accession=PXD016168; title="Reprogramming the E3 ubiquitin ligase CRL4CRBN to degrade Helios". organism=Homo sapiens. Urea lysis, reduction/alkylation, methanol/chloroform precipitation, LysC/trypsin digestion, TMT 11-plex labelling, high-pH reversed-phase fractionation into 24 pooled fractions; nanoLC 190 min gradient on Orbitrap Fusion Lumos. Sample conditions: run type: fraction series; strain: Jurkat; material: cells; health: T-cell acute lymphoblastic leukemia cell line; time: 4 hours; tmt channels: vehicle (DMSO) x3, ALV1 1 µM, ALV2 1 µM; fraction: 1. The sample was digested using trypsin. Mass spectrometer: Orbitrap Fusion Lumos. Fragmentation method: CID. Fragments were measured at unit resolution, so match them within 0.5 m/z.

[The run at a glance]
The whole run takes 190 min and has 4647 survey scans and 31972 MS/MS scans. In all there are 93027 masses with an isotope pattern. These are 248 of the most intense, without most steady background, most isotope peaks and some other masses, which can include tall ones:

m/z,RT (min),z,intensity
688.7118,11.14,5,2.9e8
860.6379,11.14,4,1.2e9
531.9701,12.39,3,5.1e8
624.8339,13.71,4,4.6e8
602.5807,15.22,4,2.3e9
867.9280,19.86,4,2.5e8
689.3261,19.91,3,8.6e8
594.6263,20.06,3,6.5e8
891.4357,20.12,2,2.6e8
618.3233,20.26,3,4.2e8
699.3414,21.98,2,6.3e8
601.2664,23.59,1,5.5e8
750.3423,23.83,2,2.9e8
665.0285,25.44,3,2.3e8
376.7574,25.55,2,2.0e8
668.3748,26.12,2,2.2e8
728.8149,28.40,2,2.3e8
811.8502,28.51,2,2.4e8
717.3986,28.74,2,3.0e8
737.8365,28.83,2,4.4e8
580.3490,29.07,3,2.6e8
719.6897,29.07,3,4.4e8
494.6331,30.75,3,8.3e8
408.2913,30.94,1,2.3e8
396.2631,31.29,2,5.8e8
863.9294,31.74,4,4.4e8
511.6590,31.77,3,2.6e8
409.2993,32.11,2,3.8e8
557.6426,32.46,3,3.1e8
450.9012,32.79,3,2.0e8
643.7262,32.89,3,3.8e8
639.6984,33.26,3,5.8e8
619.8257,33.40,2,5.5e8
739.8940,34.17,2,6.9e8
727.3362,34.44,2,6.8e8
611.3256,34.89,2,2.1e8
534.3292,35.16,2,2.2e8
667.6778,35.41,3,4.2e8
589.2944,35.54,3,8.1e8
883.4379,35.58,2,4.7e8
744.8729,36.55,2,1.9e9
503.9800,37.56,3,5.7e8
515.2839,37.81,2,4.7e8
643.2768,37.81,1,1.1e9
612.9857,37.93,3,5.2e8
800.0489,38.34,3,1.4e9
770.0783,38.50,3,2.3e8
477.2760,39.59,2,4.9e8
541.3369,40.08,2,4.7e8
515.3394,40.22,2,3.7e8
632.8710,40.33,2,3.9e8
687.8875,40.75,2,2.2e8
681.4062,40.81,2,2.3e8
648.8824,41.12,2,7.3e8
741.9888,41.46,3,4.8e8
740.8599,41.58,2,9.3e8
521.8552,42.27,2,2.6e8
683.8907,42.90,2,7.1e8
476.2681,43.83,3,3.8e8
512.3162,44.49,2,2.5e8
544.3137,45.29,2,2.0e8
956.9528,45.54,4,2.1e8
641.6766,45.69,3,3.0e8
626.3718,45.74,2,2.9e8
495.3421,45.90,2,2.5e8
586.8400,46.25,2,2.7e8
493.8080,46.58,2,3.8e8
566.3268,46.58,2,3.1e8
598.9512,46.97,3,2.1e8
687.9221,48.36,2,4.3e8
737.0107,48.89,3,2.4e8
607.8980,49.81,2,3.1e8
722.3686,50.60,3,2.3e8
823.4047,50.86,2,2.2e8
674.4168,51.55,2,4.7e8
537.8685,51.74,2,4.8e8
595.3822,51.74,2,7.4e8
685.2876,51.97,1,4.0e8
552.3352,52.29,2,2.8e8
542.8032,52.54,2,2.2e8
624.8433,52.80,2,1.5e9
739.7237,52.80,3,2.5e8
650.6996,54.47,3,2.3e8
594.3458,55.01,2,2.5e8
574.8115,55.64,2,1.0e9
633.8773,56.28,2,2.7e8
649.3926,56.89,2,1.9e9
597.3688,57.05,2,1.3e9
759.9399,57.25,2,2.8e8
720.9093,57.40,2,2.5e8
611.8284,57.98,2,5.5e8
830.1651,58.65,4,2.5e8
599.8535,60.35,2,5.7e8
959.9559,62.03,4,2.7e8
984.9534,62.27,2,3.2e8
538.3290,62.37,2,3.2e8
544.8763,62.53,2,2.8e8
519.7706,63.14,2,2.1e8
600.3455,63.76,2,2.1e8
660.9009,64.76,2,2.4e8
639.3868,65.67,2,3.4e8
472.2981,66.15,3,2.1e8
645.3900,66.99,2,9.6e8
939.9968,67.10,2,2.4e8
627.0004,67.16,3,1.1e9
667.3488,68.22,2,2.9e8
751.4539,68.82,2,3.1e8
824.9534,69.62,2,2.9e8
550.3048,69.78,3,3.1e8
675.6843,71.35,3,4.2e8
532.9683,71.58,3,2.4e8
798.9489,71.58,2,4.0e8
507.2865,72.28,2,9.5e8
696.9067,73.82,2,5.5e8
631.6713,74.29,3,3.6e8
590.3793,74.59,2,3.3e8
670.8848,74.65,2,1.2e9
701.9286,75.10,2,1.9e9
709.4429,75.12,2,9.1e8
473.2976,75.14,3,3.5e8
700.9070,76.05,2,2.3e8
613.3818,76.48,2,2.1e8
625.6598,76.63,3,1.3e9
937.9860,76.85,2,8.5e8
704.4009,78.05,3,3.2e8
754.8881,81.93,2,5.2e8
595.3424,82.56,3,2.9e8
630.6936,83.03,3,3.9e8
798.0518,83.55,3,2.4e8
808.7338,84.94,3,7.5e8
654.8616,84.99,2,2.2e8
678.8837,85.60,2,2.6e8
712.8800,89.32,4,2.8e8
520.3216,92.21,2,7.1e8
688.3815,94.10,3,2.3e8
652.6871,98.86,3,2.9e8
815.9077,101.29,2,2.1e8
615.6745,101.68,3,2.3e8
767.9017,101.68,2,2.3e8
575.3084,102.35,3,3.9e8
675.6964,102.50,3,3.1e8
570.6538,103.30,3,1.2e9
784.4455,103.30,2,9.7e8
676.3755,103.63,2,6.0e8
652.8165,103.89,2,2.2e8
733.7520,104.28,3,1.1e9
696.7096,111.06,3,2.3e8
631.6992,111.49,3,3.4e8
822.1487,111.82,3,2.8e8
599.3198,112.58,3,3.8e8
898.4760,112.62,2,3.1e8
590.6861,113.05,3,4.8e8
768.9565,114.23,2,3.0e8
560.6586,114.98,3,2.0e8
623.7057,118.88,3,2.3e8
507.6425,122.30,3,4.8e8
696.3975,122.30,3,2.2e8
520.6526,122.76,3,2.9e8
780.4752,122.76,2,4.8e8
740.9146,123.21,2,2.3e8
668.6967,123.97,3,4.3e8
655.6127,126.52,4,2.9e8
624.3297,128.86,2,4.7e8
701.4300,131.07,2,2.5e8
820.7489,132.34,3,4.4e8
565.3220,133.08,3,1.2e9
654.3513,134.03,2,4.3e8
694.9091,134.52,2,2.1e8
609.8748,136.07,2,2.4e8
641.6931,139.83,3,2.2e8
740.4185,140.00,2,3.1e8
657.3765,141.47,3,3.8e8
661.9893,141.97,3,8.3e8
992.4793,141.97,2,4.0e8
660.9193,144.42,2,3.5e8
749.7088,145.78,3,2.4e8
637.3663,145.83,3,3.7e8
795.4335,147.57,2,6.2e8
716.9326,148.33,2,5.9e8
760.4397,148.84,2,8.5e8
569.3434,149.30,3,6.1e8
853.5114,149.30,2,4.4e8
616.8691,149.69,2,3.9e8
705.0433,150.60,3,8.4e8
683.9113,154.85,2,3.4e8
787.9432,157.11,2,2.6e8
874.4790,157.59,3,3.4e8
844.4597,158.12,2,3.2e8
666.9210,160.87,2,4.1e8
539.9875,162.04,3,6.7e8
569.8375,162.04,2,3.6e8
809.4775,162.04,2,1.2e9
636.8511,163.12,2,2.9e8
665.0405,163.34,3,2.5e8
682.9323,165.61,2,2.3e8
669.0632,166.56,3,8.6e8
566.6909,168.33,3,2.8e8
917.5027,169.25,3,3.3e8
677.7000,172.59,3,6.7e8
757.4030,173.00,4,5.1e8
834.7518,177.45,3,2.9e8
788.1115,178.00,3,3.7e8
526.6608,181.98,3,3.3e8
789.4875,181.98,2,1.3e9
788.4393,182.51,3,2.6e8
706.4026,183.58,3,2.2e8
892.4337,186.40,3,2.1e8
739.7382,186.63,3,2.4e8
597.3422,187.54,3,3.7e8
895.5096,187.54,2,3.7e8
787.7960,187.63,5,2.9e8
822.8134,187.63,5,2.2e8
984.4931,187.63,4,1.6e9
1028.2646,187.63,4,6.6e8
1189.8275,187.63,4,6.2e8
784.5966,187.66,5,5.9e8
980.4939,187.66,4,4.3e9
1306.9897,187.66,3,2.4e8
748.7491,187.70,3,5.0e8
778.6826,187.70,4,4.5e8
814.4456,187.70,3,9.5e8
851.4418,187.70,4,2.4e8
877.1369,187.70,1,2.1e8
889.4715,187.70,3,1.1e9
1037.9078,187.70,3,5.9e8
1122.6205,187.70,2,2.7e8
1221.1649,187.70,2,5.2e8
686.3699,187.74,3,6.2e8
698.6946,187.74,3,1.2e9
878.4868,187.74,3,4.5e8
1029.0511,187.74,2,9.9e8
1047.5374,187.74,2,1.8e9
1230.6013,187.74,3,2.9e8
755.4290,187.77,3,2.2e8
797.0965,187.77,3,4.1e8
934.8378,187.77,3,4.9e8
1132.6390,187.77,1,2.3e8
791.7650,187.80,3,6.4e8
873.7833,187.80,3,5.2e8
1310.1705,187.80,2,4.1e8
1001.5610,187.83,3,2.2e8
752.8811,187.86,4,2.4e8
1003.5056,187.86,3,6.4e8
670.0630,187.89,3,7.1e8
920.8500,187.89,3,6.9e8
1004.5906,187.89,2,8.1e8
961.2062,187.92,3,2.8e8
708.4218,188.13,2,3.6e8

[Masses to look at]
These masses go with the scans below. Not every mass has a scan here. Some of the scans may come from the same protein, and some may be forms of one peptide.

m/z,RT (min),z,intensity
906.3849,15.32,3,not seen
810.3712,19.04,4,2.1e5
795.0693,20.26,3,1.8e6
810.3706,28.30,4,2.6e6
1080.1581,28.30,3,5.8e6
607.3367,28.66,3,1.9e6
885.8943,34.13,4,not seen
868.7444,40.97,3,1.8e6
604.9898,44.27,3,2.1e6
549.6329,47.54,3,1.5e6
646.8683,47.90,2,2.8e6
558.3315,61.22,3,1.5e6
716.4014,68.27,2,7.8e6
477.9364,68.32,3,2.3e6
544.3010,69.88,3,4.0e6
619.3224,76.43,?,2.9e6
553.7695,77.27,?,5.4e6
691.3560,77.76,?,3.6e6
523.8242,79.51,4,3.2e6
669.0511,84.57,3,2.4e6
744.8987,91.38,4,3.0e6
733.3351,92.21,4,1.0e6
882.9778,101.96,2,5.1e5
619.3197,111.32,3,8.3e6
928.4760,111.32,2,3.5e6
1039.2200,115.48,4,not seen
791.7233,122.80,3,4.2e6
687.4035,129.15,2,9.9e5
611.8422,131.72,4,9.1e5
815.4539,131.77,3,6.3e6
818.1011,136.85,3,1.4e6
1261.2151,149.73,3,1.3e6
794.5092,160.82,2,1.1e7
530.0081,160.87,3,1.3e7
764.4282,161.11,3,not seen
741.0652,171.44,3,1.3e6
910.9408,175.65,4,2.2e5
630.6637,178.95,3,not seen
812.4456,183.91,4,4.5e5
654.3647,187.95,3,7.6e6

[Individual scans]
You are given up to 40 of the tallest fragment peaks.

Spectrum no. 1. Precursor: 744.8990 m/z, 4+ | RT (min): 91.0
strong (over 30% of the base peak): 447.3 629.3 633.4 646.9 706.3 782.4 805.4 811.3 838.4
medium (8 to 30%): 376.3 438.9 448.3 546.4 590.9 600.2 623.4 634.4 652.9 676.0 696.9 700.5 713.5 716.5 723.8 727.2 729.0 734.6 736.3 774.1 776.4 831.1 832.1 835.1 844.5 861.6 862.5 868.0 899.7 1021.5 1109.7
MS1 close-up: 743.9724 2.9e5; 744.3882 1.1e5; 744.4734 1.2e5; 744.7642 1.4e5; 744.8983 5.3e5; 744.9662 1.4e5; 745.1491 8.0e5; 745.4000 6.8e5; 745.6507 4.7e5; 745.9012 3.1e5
Putative peptide: (+229.16)-DSSK(+229.16)PPFSLENHSAC(+57.02)LDSVAK(+229.16), probability 99%
Fragment matches: y1 +K(+229.16) 376.3; y2 +A 447.3; y3 +V 546.4; y4 +S 633.4; y6 +LD 861.6; y7 +C(+57.02) 1021.5; b4^2+ 438.9; b10^2+ 774.1; b11^2+ +N 831.1; b12^2+ +H 899.7; b13^3+ +S 629.3; b15^3+ +AC(+57.02) 706.3; b17^3+ +LD 782.4; b18^3+ +S 811.3; b20^3+ +VA 868.0; b8^2+ or b14^3+ 652.9; y6-17 or b19^3+ 844.5; y2 isotope 448.3; y4 isotope 634.4; y6 isotope 862.5

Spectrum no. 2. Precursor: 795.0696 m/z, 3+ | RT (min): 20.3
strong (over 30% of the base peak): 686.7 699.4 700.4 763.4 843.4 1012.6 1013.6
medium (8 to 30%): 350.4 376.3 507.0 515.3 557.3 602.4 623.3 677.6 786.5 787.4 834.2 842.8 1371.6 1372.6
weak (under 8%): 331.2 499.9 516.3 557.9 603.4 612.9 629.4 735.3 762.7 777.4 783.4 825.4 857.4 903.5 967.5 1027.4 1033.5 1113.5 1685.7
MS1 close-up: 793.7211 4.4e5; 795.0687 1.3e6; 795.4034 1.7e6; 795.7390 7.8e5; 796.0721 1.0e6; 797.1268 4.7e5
Putative peptide: TPSPK(+229.16)EEDEEPESPPEK(+229.16), probability 99%
Fragment matches: y1 +K(+229.16) 376.3; y3 +PE 602.4; y4 +P 699.4; y4^2+ 350.4; y5 +S 786.5; y7 +PE 1012.6; y7^2+ 507.0; b7^2+ 499.9; b8 +D 1113.5; b8^2+ 557.3; b10 +EE 1371.6; b10^2+ 686.7; b11^2+ +P 735.3; b13^2+ +ES 842.8; b9-18^2+ 612.9; b10-18^2+ 677.6; b13-18^2+ 834.2; y3 isotope 603.4; y4 isotope 700.4; y5 isotope 787.4; y7 isotope 1013.6

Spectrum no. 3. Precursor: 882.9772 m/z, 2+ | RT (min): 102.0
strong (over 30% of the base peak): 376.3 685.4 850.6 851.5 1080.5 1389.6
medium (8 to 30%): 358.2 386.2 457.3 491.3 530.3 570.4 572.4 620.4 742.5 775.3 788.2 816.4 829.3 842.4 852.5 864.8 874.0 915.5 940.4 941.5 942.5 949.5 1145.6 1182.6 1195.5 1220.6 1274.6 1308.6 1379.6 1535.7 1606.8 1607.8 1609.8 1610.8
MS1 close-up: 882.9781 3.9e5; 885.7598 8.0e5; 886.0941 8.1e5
Putative peptide: (+229.16)-GVAIN(+0.98)MVTEEDK(+229.16), probability 99%
Fragment matches: y1 +K(+229.16) 376.3; y2 +D 491.3; y3 +E 620.4; y5 +TE 850.6; y6 +V 949.5; y7 +M 1080.5; y8 +N(+0.98) 1195.5; y9 +I 1308.6; y10 +A 1379.6; b2 +(+229.16)-GV 386.2; b3 +A 457.3; b4 +I 570.4; b5 +N(+0.98) 685.4; b6 +M 816.4; b7 +V 915.5; b9 +TE 1145.6; b10 +E 1274.6; b11 +D 1389.6; a2 or y1-18 358.2; precursor-18^2+ 874.0

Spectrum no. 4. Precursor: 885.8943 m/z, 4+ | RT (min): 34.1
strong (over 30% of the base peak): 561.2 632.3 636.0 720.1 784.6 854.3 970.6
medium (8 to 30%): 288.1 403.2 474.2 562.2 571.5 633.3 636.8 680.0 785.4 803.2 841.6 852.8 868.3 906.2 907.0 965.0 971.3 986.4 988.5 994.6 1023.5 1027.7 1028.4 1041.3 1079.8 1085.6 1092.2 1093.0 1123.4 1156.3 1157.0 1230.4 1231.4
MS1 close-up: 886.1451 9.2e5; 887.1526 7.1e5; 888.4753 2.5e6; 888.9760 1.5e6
Putative peptide: (+229.16)-TAM(+15.99)STPHVAEPAENEQDEQDEN(-17.03)GAEASADLR, probability 65%
Fragment matches: y2 +LR 288.1; y3 +D 403.2; y4 +A 474.2; y5 +S 561.2; y6 +A 632.3; y10 986.4; y12 +DE 1230.4; y13^2+ +Q 680.0; b7 971.3; b9^2+ +VA 571.5; b10^2+ +E 636.0; b12^2+ +PA 720.1; b13^2+ +E 784.6; b14^2+ +N 841.6; b15^2+ +E 906.2; b17^2+ +QD 1027.7; b18^2+ +E 1092.2; b19^2+ +Q 1156.3; y5 isotope 562.2; y6 isotope 633.3

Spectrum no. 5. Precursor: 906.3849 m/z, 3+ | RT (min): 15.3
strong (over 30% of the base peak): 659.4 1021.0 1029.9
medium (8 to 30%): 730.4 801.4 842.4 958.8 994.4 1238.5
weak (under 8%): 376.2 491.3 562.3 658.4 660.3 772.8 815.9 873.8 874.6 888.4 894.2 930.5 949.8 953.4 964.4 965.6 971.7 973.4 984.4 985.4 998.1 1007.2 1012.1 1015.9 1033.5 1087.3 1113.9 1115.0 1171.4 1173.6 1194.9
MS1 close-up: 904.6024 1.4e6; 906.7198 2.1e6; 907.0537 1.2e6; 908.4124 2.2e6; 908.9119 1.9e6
Putative peptide: LQSC(+57.02)YC(+57.02)C(+57.02)DGREDGGEEAAPADK(+229.16), probability 99%
Fragment matches: y1 +K(+229.16) 376.2; y2 +D 491.3; y3 +A 562.3; y4 +P 659.4; y5 +A 730.4; y6 +A 801.4; y7 +E 930.5; y10 +GGE 1173.6; y14^2+ 815.9; y16^2+ +C(+57.02)D 953.4; y17^2+ +C(+57.02) 1033.5; y18^2+ +Y 1115.0; y19^2+ +C(+57.02) 1194.9; y20^2+ +S 1238.5; b8 1087.3; b12^2+ 772.8; b16^2+ 958.8; b17^2+ +A 994.4; b18^2+ +A 1029.9; b20^2+ +PA 1113.9; b21^2+ +D 1171.4; b17-18^2+ 985.4; b18-18^2+ 1021.0; y4 isotope 660.3

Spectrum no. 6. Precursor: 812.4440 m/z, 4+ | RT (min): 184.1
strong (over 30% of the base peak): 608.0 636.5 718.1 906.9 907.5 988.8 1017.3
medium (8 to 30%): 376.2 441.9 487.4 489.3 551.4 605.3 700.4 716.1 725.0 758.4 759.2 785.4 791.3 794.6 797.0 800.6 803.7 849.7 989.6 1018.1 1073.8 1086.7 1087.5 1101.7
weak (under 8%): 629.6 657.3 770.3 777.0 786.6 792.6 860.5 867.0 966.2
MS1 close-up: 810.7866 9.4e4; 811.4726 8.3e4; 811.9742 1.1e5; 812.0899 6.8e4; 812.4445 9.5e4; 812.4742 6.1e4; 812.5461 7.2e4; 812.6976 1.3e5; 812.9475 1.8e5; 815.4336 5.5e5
Putative peptide: (+229.16)-NVASVC(+57.02)LQIGYPTVASVPHSIIN(+0.98)GYK(+229.16), probability 50%
Fragment matches: y1 +K(+229.16) 376.2; y12^2+ 758.4; y15^2+ +PTV 906.9; y15^3+ 605.3; y16^2+ +Y 988.8; y17^2+ +G 1017.3; y18^2+ +I 1073.8; y18^3+ 716.1; b5 700.4; b6 +C(+57.02) 860.5; b8 +LQ 1101.7; b9^2+ +I 608.0; b10^2+ +G 636.5; b11^2+ +Y 718.1

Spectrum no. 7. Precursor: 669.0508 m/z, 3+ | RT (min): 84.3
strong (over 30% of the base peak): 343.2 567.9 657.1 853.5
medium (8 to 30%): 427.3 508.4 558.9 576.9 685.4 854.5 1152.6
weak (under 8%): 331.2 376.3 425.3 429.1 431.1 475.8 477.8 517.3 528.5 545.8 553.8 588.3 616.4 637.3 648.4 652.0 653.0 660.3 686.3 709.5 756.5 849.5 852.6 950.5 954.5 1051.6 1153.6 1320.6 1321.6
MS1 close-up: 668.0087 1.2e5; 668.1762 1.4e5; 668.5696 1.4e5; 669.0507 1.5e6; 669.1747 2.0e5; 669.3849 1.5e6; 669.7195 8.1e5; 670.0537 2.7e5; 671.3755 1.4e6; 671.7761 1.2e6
Putative peptide: (+229.16)-TPGPPGLTTTPAPPDK(+229.16), probability 99%
Fragment matches: y1 +K(+229.16) 376.3; y3 +PD 588.3; y4 +P 685.4; y4^2+ 343.2; y5 +A 756.5; y6 +P 853.5; y6^2+ 427.3; y7 +T 954.5; y7^2+ 477.8; y8^2+ +T 528.5; b1 +(+229.16)-T 331.2; b7 849.5; b8 +T 950.5; b8^2+ 475.8; b9 +T 1051.6; b10 +T 1152.6; b10^2+ 576.9; b12 +PA 1320.6; b9-18^2+ 517.3; b10-18^2+ 567.9; b11-18^2+ 616.4; b12-18^2+ 652.0; y4 isotope 686.3; y6 isotope 854.5; b10 isotope 1153.6; b12 isotope 1321.6

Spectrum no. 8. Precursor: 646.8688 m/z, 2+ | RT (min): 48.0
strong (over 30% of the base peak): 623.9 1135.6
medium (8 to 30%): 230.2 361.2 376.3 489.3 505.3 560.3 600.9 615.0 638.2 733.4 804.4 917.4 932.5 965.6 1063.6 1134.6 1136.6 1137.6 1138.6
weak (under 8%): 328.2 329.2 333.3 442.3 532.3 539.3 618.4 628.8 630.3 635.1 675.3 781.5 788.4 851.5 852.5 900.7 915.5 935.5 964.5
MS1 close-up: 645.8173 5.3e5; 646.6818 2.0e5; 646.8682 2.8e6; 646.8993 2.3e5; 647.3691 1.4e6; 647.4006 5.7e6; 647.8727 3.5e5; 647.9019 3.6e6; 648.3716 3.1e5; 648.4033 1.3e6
Putative peptide: (+229.16)-MAGELADK(+229.16), probability 30% / (+229.16)-MQEEGLK(+229.16), probability 30%
Another sequence also explains some of the peaks.
Fragment matches (first sequence): y1 +K(+229.16) 376.3; y4 +LAD 675.3; y5 +E 804.4; y7 +AG 932.5; b1 +(+229.16)-M 361.2; b3 +AG 489.3; b4 +E 618.4; b7 +LAD 917.4; y4-18^2+ 329.2; y7-17 915.5; a1 333.3; precursor-18^2+ 638.2

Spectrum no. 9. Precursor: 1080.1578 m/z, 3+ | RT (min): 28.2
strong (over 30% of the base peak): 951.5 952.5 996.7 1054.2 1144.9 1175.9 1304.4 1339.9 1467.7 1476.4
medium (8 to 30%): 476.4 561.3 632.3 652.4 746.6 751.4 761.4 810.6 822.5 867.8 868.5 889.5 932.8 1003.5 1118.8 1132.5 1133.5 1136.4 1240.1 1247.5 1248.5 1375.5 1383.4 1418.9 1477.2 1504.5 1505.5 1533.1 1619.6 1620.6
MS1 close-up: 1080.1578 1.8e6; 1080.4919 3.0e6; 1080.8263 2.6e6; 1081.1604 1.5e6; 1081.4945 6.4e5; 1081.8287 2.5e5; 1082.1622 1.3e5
Putative peptide: (+229.16)-STPHVAEPAENEQDEQDENGAEASADLR, probability 99%
Fragment matches: y5 561.3; y6 +A 632.3; y7 +E 761.4; y9 +GA 889.5; y10 +N 1003.5; y11 +E 1132.5; y12 +D 1247.5; y13 +Q 1375.5; y14 +E 1504.5; y15 +D 1619.6; y21^2+ 1144.9; b4 652.4; b5 +V 751.4; b6 +A 822.5; b7 +E 951.5; b7^2+ 476.4; b12^2+ 746.6; b14^2+ +QD 867.8; b15^2+ +E 932.8; b16^2+ +Q 996.7; b17^2+ +D 1054.2; b18^2+ +E 1118.8; b19^2+ +N 1175.9; b22^2+ +GAE 1304.4; b23^2+ +A 1339.9; b24^2+ +S 1383.4; b25^2+ +A 1418.9; b26^2+ +D 1476.4; b27^2+ +L 1533.1; y15^2+ or b13^2+ 810.6; b7 isotope 952.5; y11 isotope 1133.5; y14 isotope 1505.5; y15 isotope 1620.6

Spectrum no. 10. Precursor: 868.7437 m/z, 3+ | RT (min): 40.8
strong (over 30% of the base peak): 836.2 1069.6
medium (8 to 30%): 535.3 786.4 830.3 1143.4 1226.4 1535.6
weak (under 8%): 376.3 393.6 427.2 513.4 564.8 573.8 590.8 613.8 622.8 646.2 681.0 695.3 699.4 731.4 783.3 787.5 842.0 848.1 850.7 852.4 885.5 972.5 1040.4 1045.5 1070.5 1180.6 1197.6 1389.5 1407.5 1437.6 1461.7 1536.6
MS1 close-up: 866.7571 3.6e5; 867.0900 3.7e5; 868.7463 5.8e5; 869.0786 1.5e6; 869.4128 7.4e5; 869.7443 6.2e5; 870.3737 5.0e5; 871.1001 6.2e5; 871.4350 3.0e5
Putative peptide: (+229.16)-AGS(+79.97)SGNSC(+57.02)ITYQPSVSGEHK(+229.16), probability 85% / (+229.16)-AGSS(+79.97)GNSC(+57.02)ITYQPSVSGEHK(+229.16), probability 10%
Too few site-determining ions to place the modification firmly.
Fragment matches (first sequence): y1 +K(+229.16) 376.3; y2 +H 513.4; y4 +GE 699.4; y5 +S 786.4; y6 +V 885.5; y7 +S 972.5; y8 +P 1069.6; y8^2+ 535.3; y9 +Q 1197.6; y10^2+ +Y 681.0; y11 +T 1461.7; y11^2+ 731.4; y17^2+ 1040.4; b6 783.3; b9 +SC(+57.02)I 1143.4; b10^2+ +T 622.8; b11 +Y 1407.5; b12 +Q 1535.6; y9-17 1180.6; b3-98 427.2; b9-98 1045.5; b10-18 1226.4; b10-98^2+ 573.8; b10-18^2+ 613.8; b11-18 1389.5; b11-18^2+ 695.3; b12-98 1437.6; precursor-98^3+ 836.2; y5 isotope 787.5; y8 isotope 1070.5; b12 isotope 1536.6

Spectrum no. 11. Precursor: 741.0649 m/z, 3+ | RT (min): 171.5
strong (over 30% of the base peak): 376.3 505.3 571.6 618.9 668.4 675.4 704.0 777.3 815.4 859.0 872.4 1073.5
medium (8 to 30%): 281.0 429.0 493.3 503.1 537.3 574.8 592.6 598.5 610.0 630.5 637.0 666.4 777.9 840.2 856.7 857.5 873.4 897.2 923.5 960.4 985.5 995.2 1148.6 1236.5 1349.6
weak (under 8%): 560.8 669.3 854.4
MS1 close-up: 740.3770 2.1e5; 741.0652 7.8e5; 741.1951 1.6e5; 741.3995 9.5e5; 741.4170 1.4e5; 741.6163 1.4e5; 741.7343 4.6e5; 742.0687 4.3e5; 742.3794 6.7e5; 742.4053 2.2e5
Putative peptide: (+229.16)-IADTSEGGIYLGFYEK(+229.16), probability 99%
Fragment matches: y1 +K(+229.16) 376.3; y2 +E 505.3; y3 +Y 668.4; y4 +F 815.4; y5 +G 872.4; y6 +L 985.5; y6^2+ 493.3; y7 +Y 1148.6; y7^2+ 574.8; b8 960.4; b9 +I 1073.5; b9^2+ 537.3; b10 +Y 1236.5; b10^2+ 618.9; b11 +L 1349.6; b11^2+ 675.4; b12^2+ +G 704.0; b13^2+ +F 777.3; b14^2+ +Y 859.0; b15^2+ +E 923.5; y5-18 854.4; b10-18^2+ 610.0; b11-18^2+ 666.4; y3 isotope 669.3; y5 isotope 873.4

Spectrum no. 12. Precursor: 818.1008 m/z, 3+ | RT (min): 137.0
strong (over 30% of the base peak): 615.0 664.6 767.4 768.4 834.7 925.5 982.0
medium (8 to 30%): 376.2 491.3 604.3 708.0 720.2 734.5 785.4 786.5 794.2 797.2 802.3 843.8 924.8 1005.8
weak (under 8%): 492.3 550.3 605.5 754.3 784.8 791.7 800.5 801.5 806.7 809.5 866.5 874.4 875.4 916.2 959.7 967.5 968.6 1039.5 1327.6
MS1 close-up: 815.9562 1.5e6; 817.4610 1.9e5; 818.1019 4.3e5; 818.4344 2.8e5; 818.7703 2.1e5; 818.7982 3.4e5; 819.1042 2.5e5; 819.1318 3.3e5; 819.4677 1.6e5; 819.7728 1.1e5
Putative peptide: (+229.16)-ALTEDDPQEVSATVYLDK(+229.16), probability 90%
Fragment matches: y1 +K(+229.16) 376.2; y2 +D 491.3; y3 +L 604.3; y4 +Y 767.4; y5 +V 866.5; y6 +T 967.5; b6 874.4; b8^2+ +PQ 550.3; b9^2+ +E 615.0; b10 +V 1327.6; b10^2+ 664.6; b11^2+ +S 708.0; b13^2+ +AT 794.2; b14^2+ +V 843.8; b15^2+ +Y 924.8; b16^2+ +L 982.0; b17^2+ +D 1039.5; b12-18^2+ 734.5; b13-18^2+ 784.8; b14-18^2+ 834.7; y2 isotope 492.3; y3 isotope 605.5

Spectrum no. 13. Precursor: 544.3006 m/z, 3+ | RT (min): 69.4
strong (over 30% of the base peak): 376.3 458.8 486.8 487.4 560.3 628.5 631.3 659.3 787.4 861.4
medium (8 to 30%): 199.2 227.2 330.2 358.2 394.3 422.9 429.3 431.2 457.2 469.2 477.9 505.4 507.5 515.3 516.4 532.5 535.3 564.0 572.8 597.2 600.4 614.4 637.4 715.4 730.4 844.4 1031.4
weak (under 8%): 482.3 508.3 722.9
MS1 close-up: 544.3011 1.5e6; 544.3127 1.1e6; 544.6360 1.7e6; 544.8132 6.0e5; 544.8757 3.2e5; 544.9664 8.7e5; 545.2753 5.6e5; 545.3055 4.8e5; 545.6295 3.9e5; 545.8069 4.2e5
Putative peptide: (+229.16)-AQMVQEDLE(-18.01)K(+229.16), probability 90%
Fragment matches: y1 +K(+229.16) 376.3; y2 +E(-18.01) 487.4; y3 +L 600.4; y4 +D 715.4; y5 +E 844.4; y5^2+ 422.9; y6^2+ +Q 486.8; b2 +(+229.16)-AQ 429.3; b3 +M 560.3; b4 +V 659.3; b4^2+ 330.2; b5 +Q 787.4; b5^2+ 394.3; b6^2+ +E 458.8; b7 +D 1031.4; b7^2+ 516.4; b8^2+ +L 572.8; b9^2+ +E(-18.01) 628.5; y2-18 469.2; y6-18^2+ 477.9; b7-18^2+ 507.5; b8-18^2+ 564.0; a4 631.3; y4^2+ or y1-18 358.2

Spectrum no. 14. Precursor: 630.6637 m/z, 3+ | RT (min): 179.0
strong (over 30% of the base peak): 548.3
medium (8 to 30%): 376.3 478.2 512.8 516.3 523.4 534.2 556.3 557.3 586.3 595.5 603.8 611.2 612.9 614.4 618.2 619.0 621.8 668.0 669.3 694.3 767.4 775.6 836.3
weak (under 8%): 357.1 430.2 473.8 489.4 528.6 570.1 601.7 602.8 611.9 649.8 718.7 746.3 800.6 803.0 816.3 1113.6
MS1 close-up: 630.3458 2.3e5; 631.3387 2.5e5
Putative peptide: (+229.16)-QMEQISQFLQAAE(-18.01)R, probability 40%
Fragment matches: y3 +AE(-18.01)R 357.1; y5 +QA 556.3; y6 +L 669.3; y7 +F 816.3; y9^2+ +SQ 516.3; b2 +(+229.16)-QM 489.4; b3 +E 618.2; b4 +Q 746.3; b8^2+ 611.2; b9^2+ +L 668.0; b12^2+ +QAA 803.0; b7-18^2+ 528.6

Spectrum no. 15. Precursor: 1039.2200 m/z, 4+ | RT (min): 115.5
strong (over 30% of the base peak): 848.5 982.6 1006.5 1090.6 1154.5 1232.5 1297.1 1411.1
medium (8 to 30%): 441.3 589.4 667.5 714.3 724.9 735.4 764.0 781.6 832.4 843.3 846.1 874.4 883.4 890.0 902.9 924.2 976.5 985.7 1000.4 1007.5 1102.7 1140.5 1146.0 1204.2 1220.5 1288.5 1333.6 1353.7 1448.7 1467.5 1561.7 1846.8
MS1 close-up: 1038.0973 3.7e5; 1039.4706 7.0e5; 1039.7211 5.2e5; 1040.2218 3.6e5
Putative peptide: (+229.16)-AAS(+79.97)PVLQEDIDIEGVQSEGQDNGAEDSGDTEDELRR, probability 85%
Fragment matches: y10^2+ 589.4; y15^2+ 832.4; y16^2+ +D 890.0; y18^2+ +GQ 982.6; y21^2+ +QSE 1154.5; y22^2+ +V 1204.2; y23^2+ +G 1232.5; y24^2+ +E 1297.1; y25^2+ +I 1353.7; y25^3+ 902.9; y26^2+ +D 1411.1; y27^2+ +I 1467.5; y31^3+ 1140.5; b5 735.4; b6 +L 848.5; b7 +Q 976.5; b9 +ED 1220.5; b10 +I 1333.6; b10^2+ 667.5; b11 +D 1448.7; b11^2+ 724.9; b12^2+ +I 781.6; b13^2+ +E 846.1; b14^2+ +G 874.4; b15 +V 1846.8; b15^2+ 924.2; b3-98 441.3; y9 or y20^2+ 1090.6; y24-17^2+ or y24-18^2+ 1288.5

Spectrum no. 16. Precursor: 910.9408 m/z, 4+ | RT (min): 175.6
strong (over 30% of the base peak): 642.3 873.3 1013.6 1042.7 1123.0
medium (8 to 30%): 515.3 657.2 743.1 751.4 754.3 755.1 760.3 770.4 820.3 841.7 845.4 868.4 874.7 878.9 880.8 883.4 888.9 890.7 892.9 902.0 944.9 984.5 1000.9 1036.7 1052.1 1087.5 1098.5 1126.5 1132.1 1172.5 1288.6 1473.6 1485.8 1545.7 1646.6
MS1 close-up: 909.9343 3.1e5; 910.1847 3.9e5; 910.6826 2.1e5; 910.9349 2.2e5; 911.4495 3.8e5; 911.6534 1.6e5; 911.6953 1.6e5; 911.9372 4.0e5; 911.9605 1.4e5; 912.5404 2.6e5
Putative peptide: no reliable match

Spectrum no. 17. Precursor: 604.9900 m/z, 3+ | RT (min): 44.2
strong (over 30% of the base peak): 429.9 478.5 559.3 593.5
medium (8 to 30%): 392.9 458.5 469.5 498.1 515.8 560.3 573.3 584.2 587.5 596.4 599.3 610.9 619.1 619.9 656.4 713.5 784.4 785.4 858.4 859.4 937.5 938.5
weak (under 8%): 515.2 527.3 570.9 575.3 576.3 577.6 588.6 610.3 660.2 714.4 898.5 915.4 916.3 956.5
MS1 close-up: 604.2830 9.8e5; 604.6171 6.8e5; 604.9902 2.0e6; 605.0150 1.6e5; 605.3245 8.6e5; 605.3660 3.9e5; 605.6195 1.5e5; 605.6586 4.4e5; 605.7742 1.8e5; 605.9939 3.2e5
Putative peptide: none found

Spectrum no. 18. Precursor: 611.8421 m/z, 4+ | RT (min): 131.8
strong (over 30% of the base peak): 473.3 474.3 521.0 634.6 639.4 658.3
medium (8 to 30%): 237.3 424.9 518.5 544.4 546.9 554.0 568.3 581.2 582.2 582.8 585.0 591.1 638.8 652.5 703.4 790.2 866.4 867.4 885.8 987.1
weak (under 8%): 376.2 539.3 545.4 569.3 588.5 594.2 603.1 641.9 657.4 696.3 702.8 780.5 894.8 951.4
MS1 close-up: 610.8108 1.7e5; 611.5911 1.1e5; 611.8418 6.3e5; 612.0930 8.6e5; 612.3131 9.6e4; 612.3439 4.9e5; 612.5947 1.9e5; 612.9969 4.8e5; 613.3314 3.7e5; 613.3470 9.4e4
Putative peptide: (+229.16)-TEAFTSPEALQPGGTALAPK(+229.16), probability 90%
Fragment matches: y1 +K(+229.16) 376.2; y2 +P 473.3; y2^2+ 237.3; y3 +A 544.4; y4 +L 657.4; y9^2+ 521.0; y10^2+ +Q 585.0; y14^2+ 790.2; b6 866.4; b8^2+ +PE 546.9; b9^2+ +A 582.2; b10^2+ +L 638.8; b11^2+ +Q 702.8; b16^2+ 894.8; y2 isotope 474.3; y3 isotope 545.4; b6 isotope 867.4

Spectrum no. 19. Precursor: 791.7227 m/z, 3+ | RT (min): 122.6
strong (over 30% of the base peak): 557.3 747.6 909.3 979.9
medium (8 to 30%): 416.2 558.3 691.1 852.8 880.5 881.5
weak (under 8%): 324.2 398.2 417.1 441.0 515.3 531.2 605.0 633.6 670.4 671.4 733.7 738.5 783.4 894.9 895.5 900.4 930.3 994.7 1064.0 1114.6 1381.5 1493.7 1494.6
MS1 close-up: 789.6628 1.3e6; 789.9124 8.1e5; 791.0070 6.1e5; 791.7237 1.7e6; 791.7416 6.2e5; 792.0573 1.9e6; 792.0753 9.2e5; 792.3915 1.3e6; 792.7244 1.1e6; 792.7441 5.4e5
Putative peptide: (+229.16)-HC(+57.02)C(+57.02)STADFGDLPLLPPTSR, probability 90%
Fragment matches: y5 557.3; y6 +L 670.4; y7 +L 783.4; y8 +P 880.5; y8^2+ 441.0; b7^2+ 531.2; b8^2+ +F 605.0; b10^2+ +GD 691.1; b11 +L 1493.7; b11^2+ 747.6; b13^2+ +PL 852.8; b14^2+ +L 909.3; y5 isotope 558.3; y6 isotope 671.4

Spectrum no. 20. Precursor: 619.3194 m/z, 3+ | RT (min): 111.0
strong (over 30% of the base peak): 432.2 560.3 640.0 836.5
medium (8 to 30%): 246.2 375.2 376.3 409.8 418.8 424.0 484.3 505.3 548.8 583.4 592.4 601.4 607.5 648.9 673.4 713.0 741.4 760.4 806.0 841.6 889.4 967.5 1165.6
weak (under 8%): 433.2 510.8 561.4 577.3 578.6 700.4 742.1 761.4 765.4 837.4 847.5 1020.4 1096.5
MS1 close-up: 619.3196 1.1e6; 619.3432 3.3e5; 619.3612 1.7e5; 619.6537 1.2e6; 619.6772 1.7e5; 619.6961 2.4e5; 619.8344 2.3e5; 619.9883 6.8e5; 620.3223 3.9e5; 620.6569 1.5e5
Putative peptide: (+229.16)-ALYSTAMESIQGEAR, probability 99%
Fragment matches: y2 +AR 246.2; y3 +E 375.2; y4 +G 432.2; y5 +Q 560.3; y6 +I 673.4; y7 +S 760.4; y8 +E 889.4; y9 +M 1020.4; y9^2+ 510.8; b3 +(+229.16)-ALY 577.3; b5 +ST 765.4; b6 +A 836.5; b6^2+ 418.8; b7 +M 967.5; b7^2+ 484.3; b8 +E 1096.5; b8^2+ 548.8; b9^2+ +S 592.4; b10^2+ +I 648.9; b12^2+ +QG 741.4; b13^2+ +E 806.0; b14^2+ +A 841.6; b9-18 1165.6; b9-18^2+ 583.4; b10-18^2+ or y12^2+ 640.0; b11^2+ or y13-18^2+ 713.0; y4 isotope 433.2; y5 isotope 561.4; y7 isotope 761.4; b6 isotope 837.4

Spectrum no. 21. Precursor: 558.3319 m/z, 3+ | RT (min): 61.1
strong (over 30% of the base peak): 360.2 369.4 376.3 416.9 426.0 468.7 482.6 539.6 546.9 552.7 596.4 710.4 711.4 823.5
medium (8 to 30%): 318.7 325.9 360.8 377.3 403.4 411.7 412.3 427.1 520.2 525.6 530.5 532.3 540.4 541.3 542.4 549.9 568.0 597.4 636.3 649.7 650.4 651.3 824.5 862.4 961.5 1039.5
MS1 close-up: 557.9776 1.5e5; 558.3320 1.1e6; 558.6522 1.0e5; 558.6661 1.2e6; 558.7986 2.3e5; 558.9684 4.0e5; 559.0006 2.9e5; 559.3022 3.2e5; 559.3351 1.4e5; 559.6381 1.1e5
Putative peptide: (+229.16)-SVPHSIINGYK(+229.16), probability 99%
Fragment matches: y1 +K(+229.16) 376.3; y3 +GY 596.4; y4 +N 710.4; y5 +I 823.5; y5^2+ 412.3; y6^2+ +I 468.7; b4 650.4; b4^2+ 325.9; b5^2+ +S 369.4; b6^2+ +I 426.0; b7^2+ +I 482.6; b8^2+ +N 539.6; b9^2+ +G 568.0; b10^2+ +Y 649.7; b5-18^2+ 360.2; b6-18^2+ 416.9; b8-18^2+ 530.5; y1 isotope 377.3

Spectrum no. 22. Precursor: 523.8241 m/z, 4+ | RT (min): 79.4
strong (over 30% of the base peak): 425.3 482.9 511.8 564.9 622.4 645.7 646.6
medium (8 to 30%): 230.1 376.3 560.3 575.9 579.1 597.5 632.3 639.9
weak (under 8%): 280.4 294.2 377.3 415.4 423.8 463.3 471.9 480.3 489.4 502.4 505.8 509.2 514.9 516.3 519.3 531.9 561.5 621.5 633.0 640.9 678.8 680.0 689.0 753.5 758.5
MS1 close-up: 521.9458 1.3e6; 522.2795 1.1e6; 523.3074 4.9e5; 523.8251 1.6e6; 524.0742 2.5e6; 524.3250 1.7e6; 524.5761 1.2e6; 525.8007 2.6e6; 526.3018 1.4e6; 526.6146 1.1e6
Putative peptide: (+229.16)-K(+229.16)FDDSVILRPSK(+229.16), probability 99%
Fragment matches: y1 +K(+229.16) 376.3; y2 +S 463.3; y3 +P 560.3; y6^2+ +ILR 471.9; y8^2+ +SV 564.9; y9^2+ +D 622.4; y11^2+ +FD 753.5; b3^2+ +(+229.16)-K(+229.16)FD 425.3; b4^2+ +D 482.9; b6^2+ +SV 575.9; b7^2+ +I 632.3; b8^2+ +L 689.0; b9^3+ +R 511.8; y1 isotope 377.3

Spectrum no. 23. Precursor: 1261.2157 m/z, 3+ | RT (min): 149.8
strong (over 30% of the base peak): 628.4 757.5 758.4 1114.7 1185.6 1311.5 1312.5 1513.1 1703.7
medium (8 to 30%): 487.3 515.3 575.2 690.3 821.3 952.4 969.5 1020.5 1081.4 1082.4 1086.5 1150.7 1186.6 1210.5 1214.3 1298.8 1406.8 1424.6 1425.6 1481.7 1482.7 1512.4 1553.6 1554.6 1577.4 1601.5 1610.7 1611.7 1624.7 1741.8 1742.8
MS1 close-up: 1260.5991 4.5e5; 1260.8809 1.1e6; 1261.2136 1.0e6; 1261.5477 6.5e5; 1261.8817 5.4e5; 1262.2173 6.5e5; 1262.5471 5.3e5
Putative peptide: no reliable match

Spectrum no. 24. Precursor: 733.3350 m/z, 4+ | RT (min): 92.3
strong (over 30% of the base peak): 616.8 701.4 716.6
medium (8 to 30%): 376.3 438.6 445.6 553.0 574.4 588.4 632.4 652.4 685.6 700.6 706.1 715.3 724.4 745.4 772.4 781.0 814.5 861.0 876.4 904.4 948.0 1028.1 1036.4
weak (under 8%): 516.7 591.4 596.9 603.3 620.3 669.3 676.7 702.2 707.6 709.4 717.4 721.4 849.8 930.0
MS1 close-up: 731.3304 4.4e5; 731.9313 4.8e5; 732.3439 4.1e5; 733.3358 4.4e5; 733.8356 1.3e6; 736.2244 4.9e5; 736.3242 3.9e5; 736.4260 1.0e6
Putative peptide: (+229.16)-VAVDMMC(+57.02)SSC(+57.02)QEAGATIGC(+57.02)C(+57.02)HK(+229.16), probability 99%
Fragment matches: y1 +K(+229.16) 376.3; y5^2+ 445.6; y7^2+ +TI 553.0; y8^2+ +A 588.4; y9^2+ +G 616.8; y10^2+ +A 652.4; y11^2+ +E 716.6; y12^2+ +Q 781.0; y13^2+ +C(+57.02) 861.0; y13^3+ 574.4; y14^2+ +S 904.4; y14^3+ 603.3; y15^2+ +S 948.0; y15^3+ 632.4; y16^2+ +C(+57.02) 1028.1; b5 745.4; b6 +M 876.4; b7 +C(+57.02) 1036.4; b12^2+ 814.5; b13^2+ +A 849.8

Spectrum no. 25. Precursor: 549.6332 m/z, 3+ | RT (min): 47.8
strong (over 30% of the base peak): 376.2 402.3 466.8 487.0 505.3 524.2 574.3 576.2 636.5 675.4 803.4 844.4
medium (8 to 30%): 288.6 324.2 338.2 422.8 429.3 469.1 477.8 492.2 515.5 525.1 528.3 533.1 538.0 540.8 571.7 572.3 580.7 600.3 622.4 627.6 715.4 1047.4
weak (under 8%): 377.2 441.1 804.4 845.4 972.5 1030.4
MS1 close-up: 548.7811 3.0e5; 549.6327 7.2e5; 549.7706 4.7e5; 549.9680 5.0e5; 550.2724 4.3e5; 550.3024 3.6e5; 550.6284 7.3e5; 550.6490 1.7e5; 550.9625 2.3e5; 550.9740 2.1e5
Against scan 13, this peptide measures about 16.00 Da heavier. Shared peaks include that scan's b2, y1, y3, y4, y5, y5^2+ and y6^2+. Moved by the same mass, divided by the ion's charge: scan 13's b3 to 576.2, b4 to 675.4, b4^2+ to 338.2, b5 to 803.4, b5^2+ to 402.3.
Putative peptide: (+229.16)-AQM(+15.99)VQEDLE(-18.01)K(+229.16), probability 90%
Fragment matches: y1 +K(+229.16) 376.2; y3 +LE(-18.01) 600.3; y4 +D 715.4; y5 +E 844.4; y5^2+ 422.8; y6 +Q 972.5; y6^2+ 487.0; b2 +(+229.16)-AQ 429.3; b3 +M(+15.99) 576.2; b3^2+ 288.6; b4 +V 675.4; b4^2+ 338.2; b5 +Q 803.4; b5^2+ 402.3; b6^2+ +E 466.8; b7 +D 1047.4; b7^2+ 524.2; b8^2+ +L 580.7; b9^2+ +E(-18.01) 636.5; y6-18^2+ 477.8; b7-17 1030.4; b7-18^2+ 515.5; b8-18^2+ 571.7; y1 isotope 377.2; b5 isotope 804.4; y5 isotope 845.4

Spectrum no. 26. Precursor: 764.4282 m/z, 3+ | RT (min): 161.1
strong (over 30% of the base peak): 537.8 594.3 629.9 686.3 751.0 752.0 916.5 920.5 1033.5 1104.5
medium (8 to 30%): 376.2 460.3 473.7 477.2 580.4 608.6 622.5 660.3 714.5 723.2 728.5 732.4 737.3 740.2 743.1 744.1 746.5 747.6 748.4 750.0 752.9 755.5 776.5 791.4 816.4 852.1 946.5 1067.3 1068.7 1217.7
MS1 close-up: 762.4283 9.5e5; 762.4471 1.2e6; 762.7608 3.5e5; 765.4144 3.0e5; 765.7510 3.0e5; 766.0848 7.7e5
Putative peptide: (+229.16)-K(+229.16)TQ(+0.98)EQLALEMAELTAR, probability 95%
Fragment matches: y4 460.3; y6 +AE 660.3; y7 +M 791.4; y8 +E 920.5; y9 +L 1033.5; y10 +A 1104.5; y11 +L 1217.7; b4 946.5; b4^2+ 473.7; b5^2+ +Q 537.8; b6^2+ +L 594.3; b7^2+ +A 629.9; b8^2+ +L 686.3; b9^2+ +E 751.0; b10^2+ +M 816.4; b11^2+ +A 852.1; b12^2+ +E 916.5

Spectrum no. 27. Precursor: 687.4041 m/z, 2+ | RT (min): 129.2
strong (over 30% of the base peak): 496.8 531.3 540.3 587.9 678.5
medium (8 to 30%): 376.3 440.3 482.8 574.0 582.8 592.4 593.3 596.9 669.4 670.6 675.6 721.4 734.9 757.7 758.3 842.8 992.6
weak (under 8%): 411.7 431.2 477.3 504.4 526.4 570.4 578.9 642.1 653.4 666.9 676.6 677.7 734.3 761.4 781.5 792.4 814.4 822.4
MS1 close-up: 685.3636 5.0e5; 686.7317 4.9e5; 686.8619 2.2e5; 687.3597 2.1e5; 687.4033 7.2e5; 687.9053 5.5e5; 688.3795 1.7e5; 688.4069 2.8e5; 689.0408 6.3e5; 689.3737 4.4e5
Putative peptide: (+229.16)-LLHQTGLSLY, probability 99%
Fragment matches: y6 653.4; y7 +Q 781.5; b3 +(+229.16)-LLH 593.3; b4 +Q 721.4; b5 +T 822.4; b6^2+ +G 440.3; b7 +L 992.6; b7^2+ 496.8; b8^2+ +S 540.3; b9^2+ +L 596.9; y4-18 477.3; precursor-18^2+ 678.5

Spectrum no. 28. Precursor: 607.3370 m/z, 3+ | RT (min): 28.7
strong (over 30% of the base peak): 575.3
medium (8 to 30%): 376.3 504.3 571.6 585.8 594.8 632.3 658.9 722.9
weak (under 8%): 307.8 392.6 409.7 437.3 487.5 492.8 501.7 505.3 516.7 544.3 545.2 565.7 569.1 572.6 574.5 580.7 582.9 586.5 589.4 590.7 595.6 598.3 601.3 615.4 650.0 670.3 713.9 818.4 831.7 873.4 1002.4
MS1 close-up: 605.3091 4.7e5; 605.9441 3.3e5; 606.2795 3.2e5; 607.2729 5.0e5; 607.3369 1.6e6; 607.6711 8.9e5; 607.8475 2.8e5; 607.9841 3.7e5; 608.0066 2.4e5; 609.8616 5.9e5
Putative peptide: K(+229.16)ESEAVEWQQK(+229.16), probability 85% / (+229.16)-KESEAVEWQQK(+229.16), probability 10%
Too few site-determining ions to place the modification firmly.
Fragment matches (first sequence): y1 +K(+229.16) 376.3; y2 +Q 504.3; y3 +Q 632.3; y4 +W 818.4; y4^2+ 409.7; b3 +K(+229.16)ES 574.5; b6 +EAV 873.4; b6^2+ 437.3; b7 +E 1002.4; b7^2+ 501.7; b8^2+ +W 594.8; b9^2+ +Q 658.9; b8-18^2+ 585.8; b10^2+ or y10-18^2+ 722.9; y2 isotope 505.3

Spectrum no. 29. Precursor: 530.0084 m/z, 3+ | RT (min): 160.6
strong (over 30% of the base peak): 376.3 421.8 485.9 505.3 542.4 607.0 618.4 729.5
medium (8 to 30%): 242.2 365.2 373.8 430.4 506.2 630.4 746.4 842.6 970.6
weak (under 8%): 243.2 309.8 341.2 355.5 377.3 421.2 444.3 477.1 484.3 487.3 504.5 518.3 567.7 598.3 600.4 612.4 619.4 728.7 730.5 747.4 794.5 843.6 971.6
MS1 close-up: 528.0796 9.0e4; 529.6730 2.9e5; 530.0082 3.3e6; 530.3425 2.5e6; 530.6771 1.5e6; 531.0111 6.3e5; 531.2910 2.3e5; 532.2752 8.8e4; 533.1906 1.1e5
Putative peptide: (+229.16)-TISVVLQLEK(+229.16), probability 99%
Fragment matches: y1 +K(+229.16) 376.3; y2 +E 505.3; y3 +L 618.4; y3^2+ 309.8; y4 +Q 746.4; y4^2+ 373.8; y5^2+ +L 430.4; b2 +(+229.16)-TI 444.3; b4 +SV 630.4; b5 +V 729.5; b5^2+ 365.2; b6 +L 842.6; b6^2+ 421.8; b7 +Q 970.6; b7^2+ 485.9; b8^2+ +L 542.4; b9^2+ +E 607.0; y2-18 487.3; y3-18 600.4; b4-18 612.4; y1 isotope 377.3; y2 isotope 506.2; y3 isotope 619.4; b5 isotope 730.5; y4 isotope 747.4; b6 isotope 843.6; b7 isotope 971.6

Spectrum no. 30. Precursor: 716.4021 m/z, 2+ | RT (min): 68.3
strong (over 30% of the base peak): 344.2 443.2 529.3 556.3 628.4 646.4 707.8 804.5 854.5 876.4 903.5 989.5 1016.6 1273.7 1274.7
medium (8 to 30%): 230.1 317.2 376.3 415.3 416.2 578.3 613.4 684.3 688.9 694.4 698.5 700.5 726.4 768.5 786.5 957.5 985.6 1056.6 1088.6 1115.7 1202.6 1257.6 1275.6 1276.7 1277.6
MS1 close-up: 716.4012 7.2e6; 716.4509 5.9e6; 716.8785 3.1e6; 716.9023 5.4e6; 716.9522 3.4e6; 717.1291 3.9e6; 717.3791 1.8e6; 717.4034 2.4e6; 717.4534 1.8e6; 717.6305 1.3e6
Putative peptide: (+229.16)-NVIGLQMGTNR, probability 99%
Fragment matches: y5 578.3; y8 +GLQ 876.4; y9 +I 989.5; y10 +V 1088.6; b1 +(+229.16)-N 344.2; b2 +V 443.2; b3 +I 556.3; b4 +G 613.4; b5 +L 726.4; b6 +Q 854.5; b7 +M 985.6; b10 +GTN 1257.6; a2 415.3; a5 698.5; a7 957.5; precursor-18^2+ 707.8

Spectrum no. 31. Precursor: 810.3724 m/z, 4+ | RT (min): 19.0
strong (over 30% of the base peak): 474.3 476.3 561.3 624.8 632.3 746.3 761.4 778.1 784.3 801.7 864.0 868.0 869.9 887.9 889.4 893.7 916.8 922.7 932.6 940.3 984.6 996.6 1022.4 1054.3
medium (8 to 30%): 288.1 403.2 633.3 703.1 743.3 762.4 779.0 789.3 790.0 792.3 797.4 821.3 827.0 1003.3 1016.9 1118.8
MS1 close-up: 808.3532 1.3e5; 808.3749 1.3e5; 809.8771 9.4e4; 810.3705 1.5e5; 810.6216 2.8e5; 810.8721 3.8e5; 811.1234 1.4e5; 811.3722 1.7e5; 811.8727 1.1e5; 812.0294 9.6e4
The same neutral mass as scan 9, at another charge, but 9 min earlier. Recurring here: scan 9's b16^2+, b17^2+, b18^2+, y5, y6, y7, y9 and y10.
Putative peptide: (+229.16)-STPHVAEPAENEQDEQDENGAEASADLR, probability 99%
Fragment matches: y2 +LR 288.1; y3 +D 403.2; y4 +A 474.3; y5 +S 561.3; y6 +A 632.3; y7 +E 761.4; y9 +GA 889.4; y10 +N 1003.3; b7^2+ 476.3; b10^2+ +PAE 624.8; b12^2+ +NE 746.3; b14^2+ +QD 868.0; b15^2+ +E 932.6; b16^2+ +Q 996.6; b17^2+ +D 1054.3; b18^2+ +E 1118.8; y7-18 743.3; y6 isotope 633.3; y7 isotope 762.4

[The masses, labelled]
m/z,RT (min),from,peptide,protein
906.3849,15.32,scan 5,LQSC(+57.02)YC(+57.02)C(+57.02)DGREDGGEEAAPADK(+229.16),RAI1
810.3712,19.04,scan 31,(+229.16)-STPHVAEPAENEQDEQDENGAEASADLR,MSN
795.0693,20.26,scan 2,TPSPK(+229.16)EEDEEPESPPEK(+229.16),NUCKS1
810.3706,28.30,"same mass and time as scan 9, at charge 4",(+229.16)-STPHVAEPAENEQDEQDENGAEASADLR,MSN
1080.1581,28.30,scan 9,(+229.16)-STPHVAEPAENEQDEQDENGAEASADLR,MSN
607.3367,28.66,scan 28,K(+229.16)ESEAVEWQQK(+229.16) (site uncertain),MSN
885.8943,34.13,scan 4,(+229.16)-TAM(+15.99)STPHVAEPAENEQDEQDEN(-17.03)GAEASADLR (uncertain),"MSN, if the peptide is right"
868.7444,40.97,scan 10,(+229.16)-AGS(+79.97)SGNSC(+57.02)ITYQPSVSGEHK(+229.16) (site uncertain),PIP5K1A
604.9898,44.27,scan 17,unknown,-
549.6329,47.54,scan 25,(+229.16)-AQM(+15.99)VQEDLE(-18.01)K(+229.16),MSN
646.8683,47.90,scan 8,(+229.16)-MAGELADK(+229.16) (only a guess),-
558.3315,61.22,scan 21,(+229.16)-SVPHSIINGYK(+229.16),RPLP0 (or a close relative)
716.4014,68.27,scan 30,(+229.16)-NVIGLQMGTNR,TAGLN2
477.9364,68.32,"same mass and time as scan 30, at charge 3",(+229.16)-NVIGLQMGTNR,TAGLN2
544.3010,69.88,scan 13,(+229.16)-AQMVQEDLE(-18.01)K(+229.16),MSN
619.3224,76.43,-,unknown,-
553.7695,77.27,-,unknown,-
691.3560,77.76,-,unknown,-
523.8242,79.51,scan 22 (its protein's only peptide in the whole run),(+229.16)-K(+229.16)FDDSVILRPSK(+229.16),PTPN22 (rests on one peptide)
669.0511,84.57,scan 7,(+229.16)-TPGPPGLTTTPAPPDK(+229.16),RAI1
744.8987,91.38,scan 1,(+229.16)-DSSK(+229.16)PPFSLENHSAC(+57.02)LDSVAK(+229.16),RAI1
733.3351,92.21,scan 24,(+229.16)-VAVDMMC(+57.02)SSC(+57.02)QEAGATIGC(+57.02)C(+57.02)HK(+229.16),RAI1
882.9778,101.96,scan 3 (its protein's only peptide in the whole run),(+229.16)-GVAIN(+0.98)MVTEEDK(+229.16),EIF4A1 (rests on one peptide)
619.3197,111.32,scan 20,(+229.16)-ALYSTAMESIQGEAR,PIP5K1A (or a close relative)
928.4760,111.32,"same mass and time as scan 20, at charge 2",(+229.16)-ALYSTAMESIQGEAR,PIP5K1A (or a close relative)
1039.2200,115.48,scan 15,(+229.16)-AAS(+79.97)PVLQEDIDIEGVQSEGQDNGAEDSGDTEDELRR,XRCC1
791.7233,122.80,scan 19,(+229.16)-HC(+57.02)C(+57.02)STADFGDLPLLPPTSR,RAI1
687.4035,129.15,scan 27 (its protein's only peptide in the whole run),(+229.16)-LLHQTGLSLY,ECHDC1 (rests on one peptide)
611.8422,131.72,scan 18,(+229.16)-TEAFTSPEALQPGGTALAPK(+229.16),RAI1
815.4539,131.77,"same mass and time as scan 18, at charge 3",(+229.16)-TEAFTSPEALQPGGTALAPK(+229.16),RAI1
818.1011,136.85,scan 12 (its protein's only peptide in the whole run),(+229.16)-ALTEDDPQEVSATVYLDK(+229.16),GEMIN4 (rests on one peptide)
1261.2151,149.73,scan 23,unknown,-
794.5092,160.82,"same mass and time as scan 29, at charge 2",(+229.16)-TISVVLQLEK(+229.16),XRCC1
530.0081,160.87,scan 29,(+229.16)-TISVVLQLEK(+229.16),XRCC1
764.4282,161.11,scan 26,(+229.16)-K(+229.16)TQ(+0.98)EQLALEMAELTAR,MSN
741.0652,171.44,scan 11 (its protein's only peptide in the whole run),(+229.16)-IADTSEGGIYLGFYEK(+229.16),RNASEL (rests on one peptide)
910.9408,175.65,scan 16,unknown,-
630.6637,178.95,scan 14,(+229.16)-QMEQISQFLQAAE(-18.01)R (only a guess),"TAGLN2, if the peptide is right"
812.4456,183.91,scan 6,(+229.16)-NVASVC(+57.02)LQIGYPTVASVPHSIIN(+0.98)GYK(+229.16) (uncertain),"RPLP0, if the peptide is right"
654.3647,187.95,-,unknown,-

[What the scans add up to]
- Scans 1, 5, 7, 18, 19 and 24: 6 peptides of Retinoic acid-induced protein 1 (RAI1, Q7Z5J4). These scans cover residues 635-655, 843-861, 1068-1083, 1426-1445, 1780-1801 and 1851-1872 of its 1906 residues.
- Scans 9, 13, 25, 26, 28 and 31: 4 peptides of Moesin (MSN, P26038). These scans cover residues 412-427, 438-458 and 468-495 of its 577 residues. Scan 4 may belong here too.
- Scans 10 and 20: 2 peptides of Phosphatidylinositol 4-phosphate 5-kinase type-1 alpha (PIP5K1A, Q99755). These scans cover residues 358-372 and 473-492 of its 562 residues. 1 of the peptides could also come from a close relative.
- Scans 15 and 29: 2 peptides of DNA repair protein XRCC1 (XRCC1, P18887). These scans cover residues 42-51 and 459-494 of its 633 residues.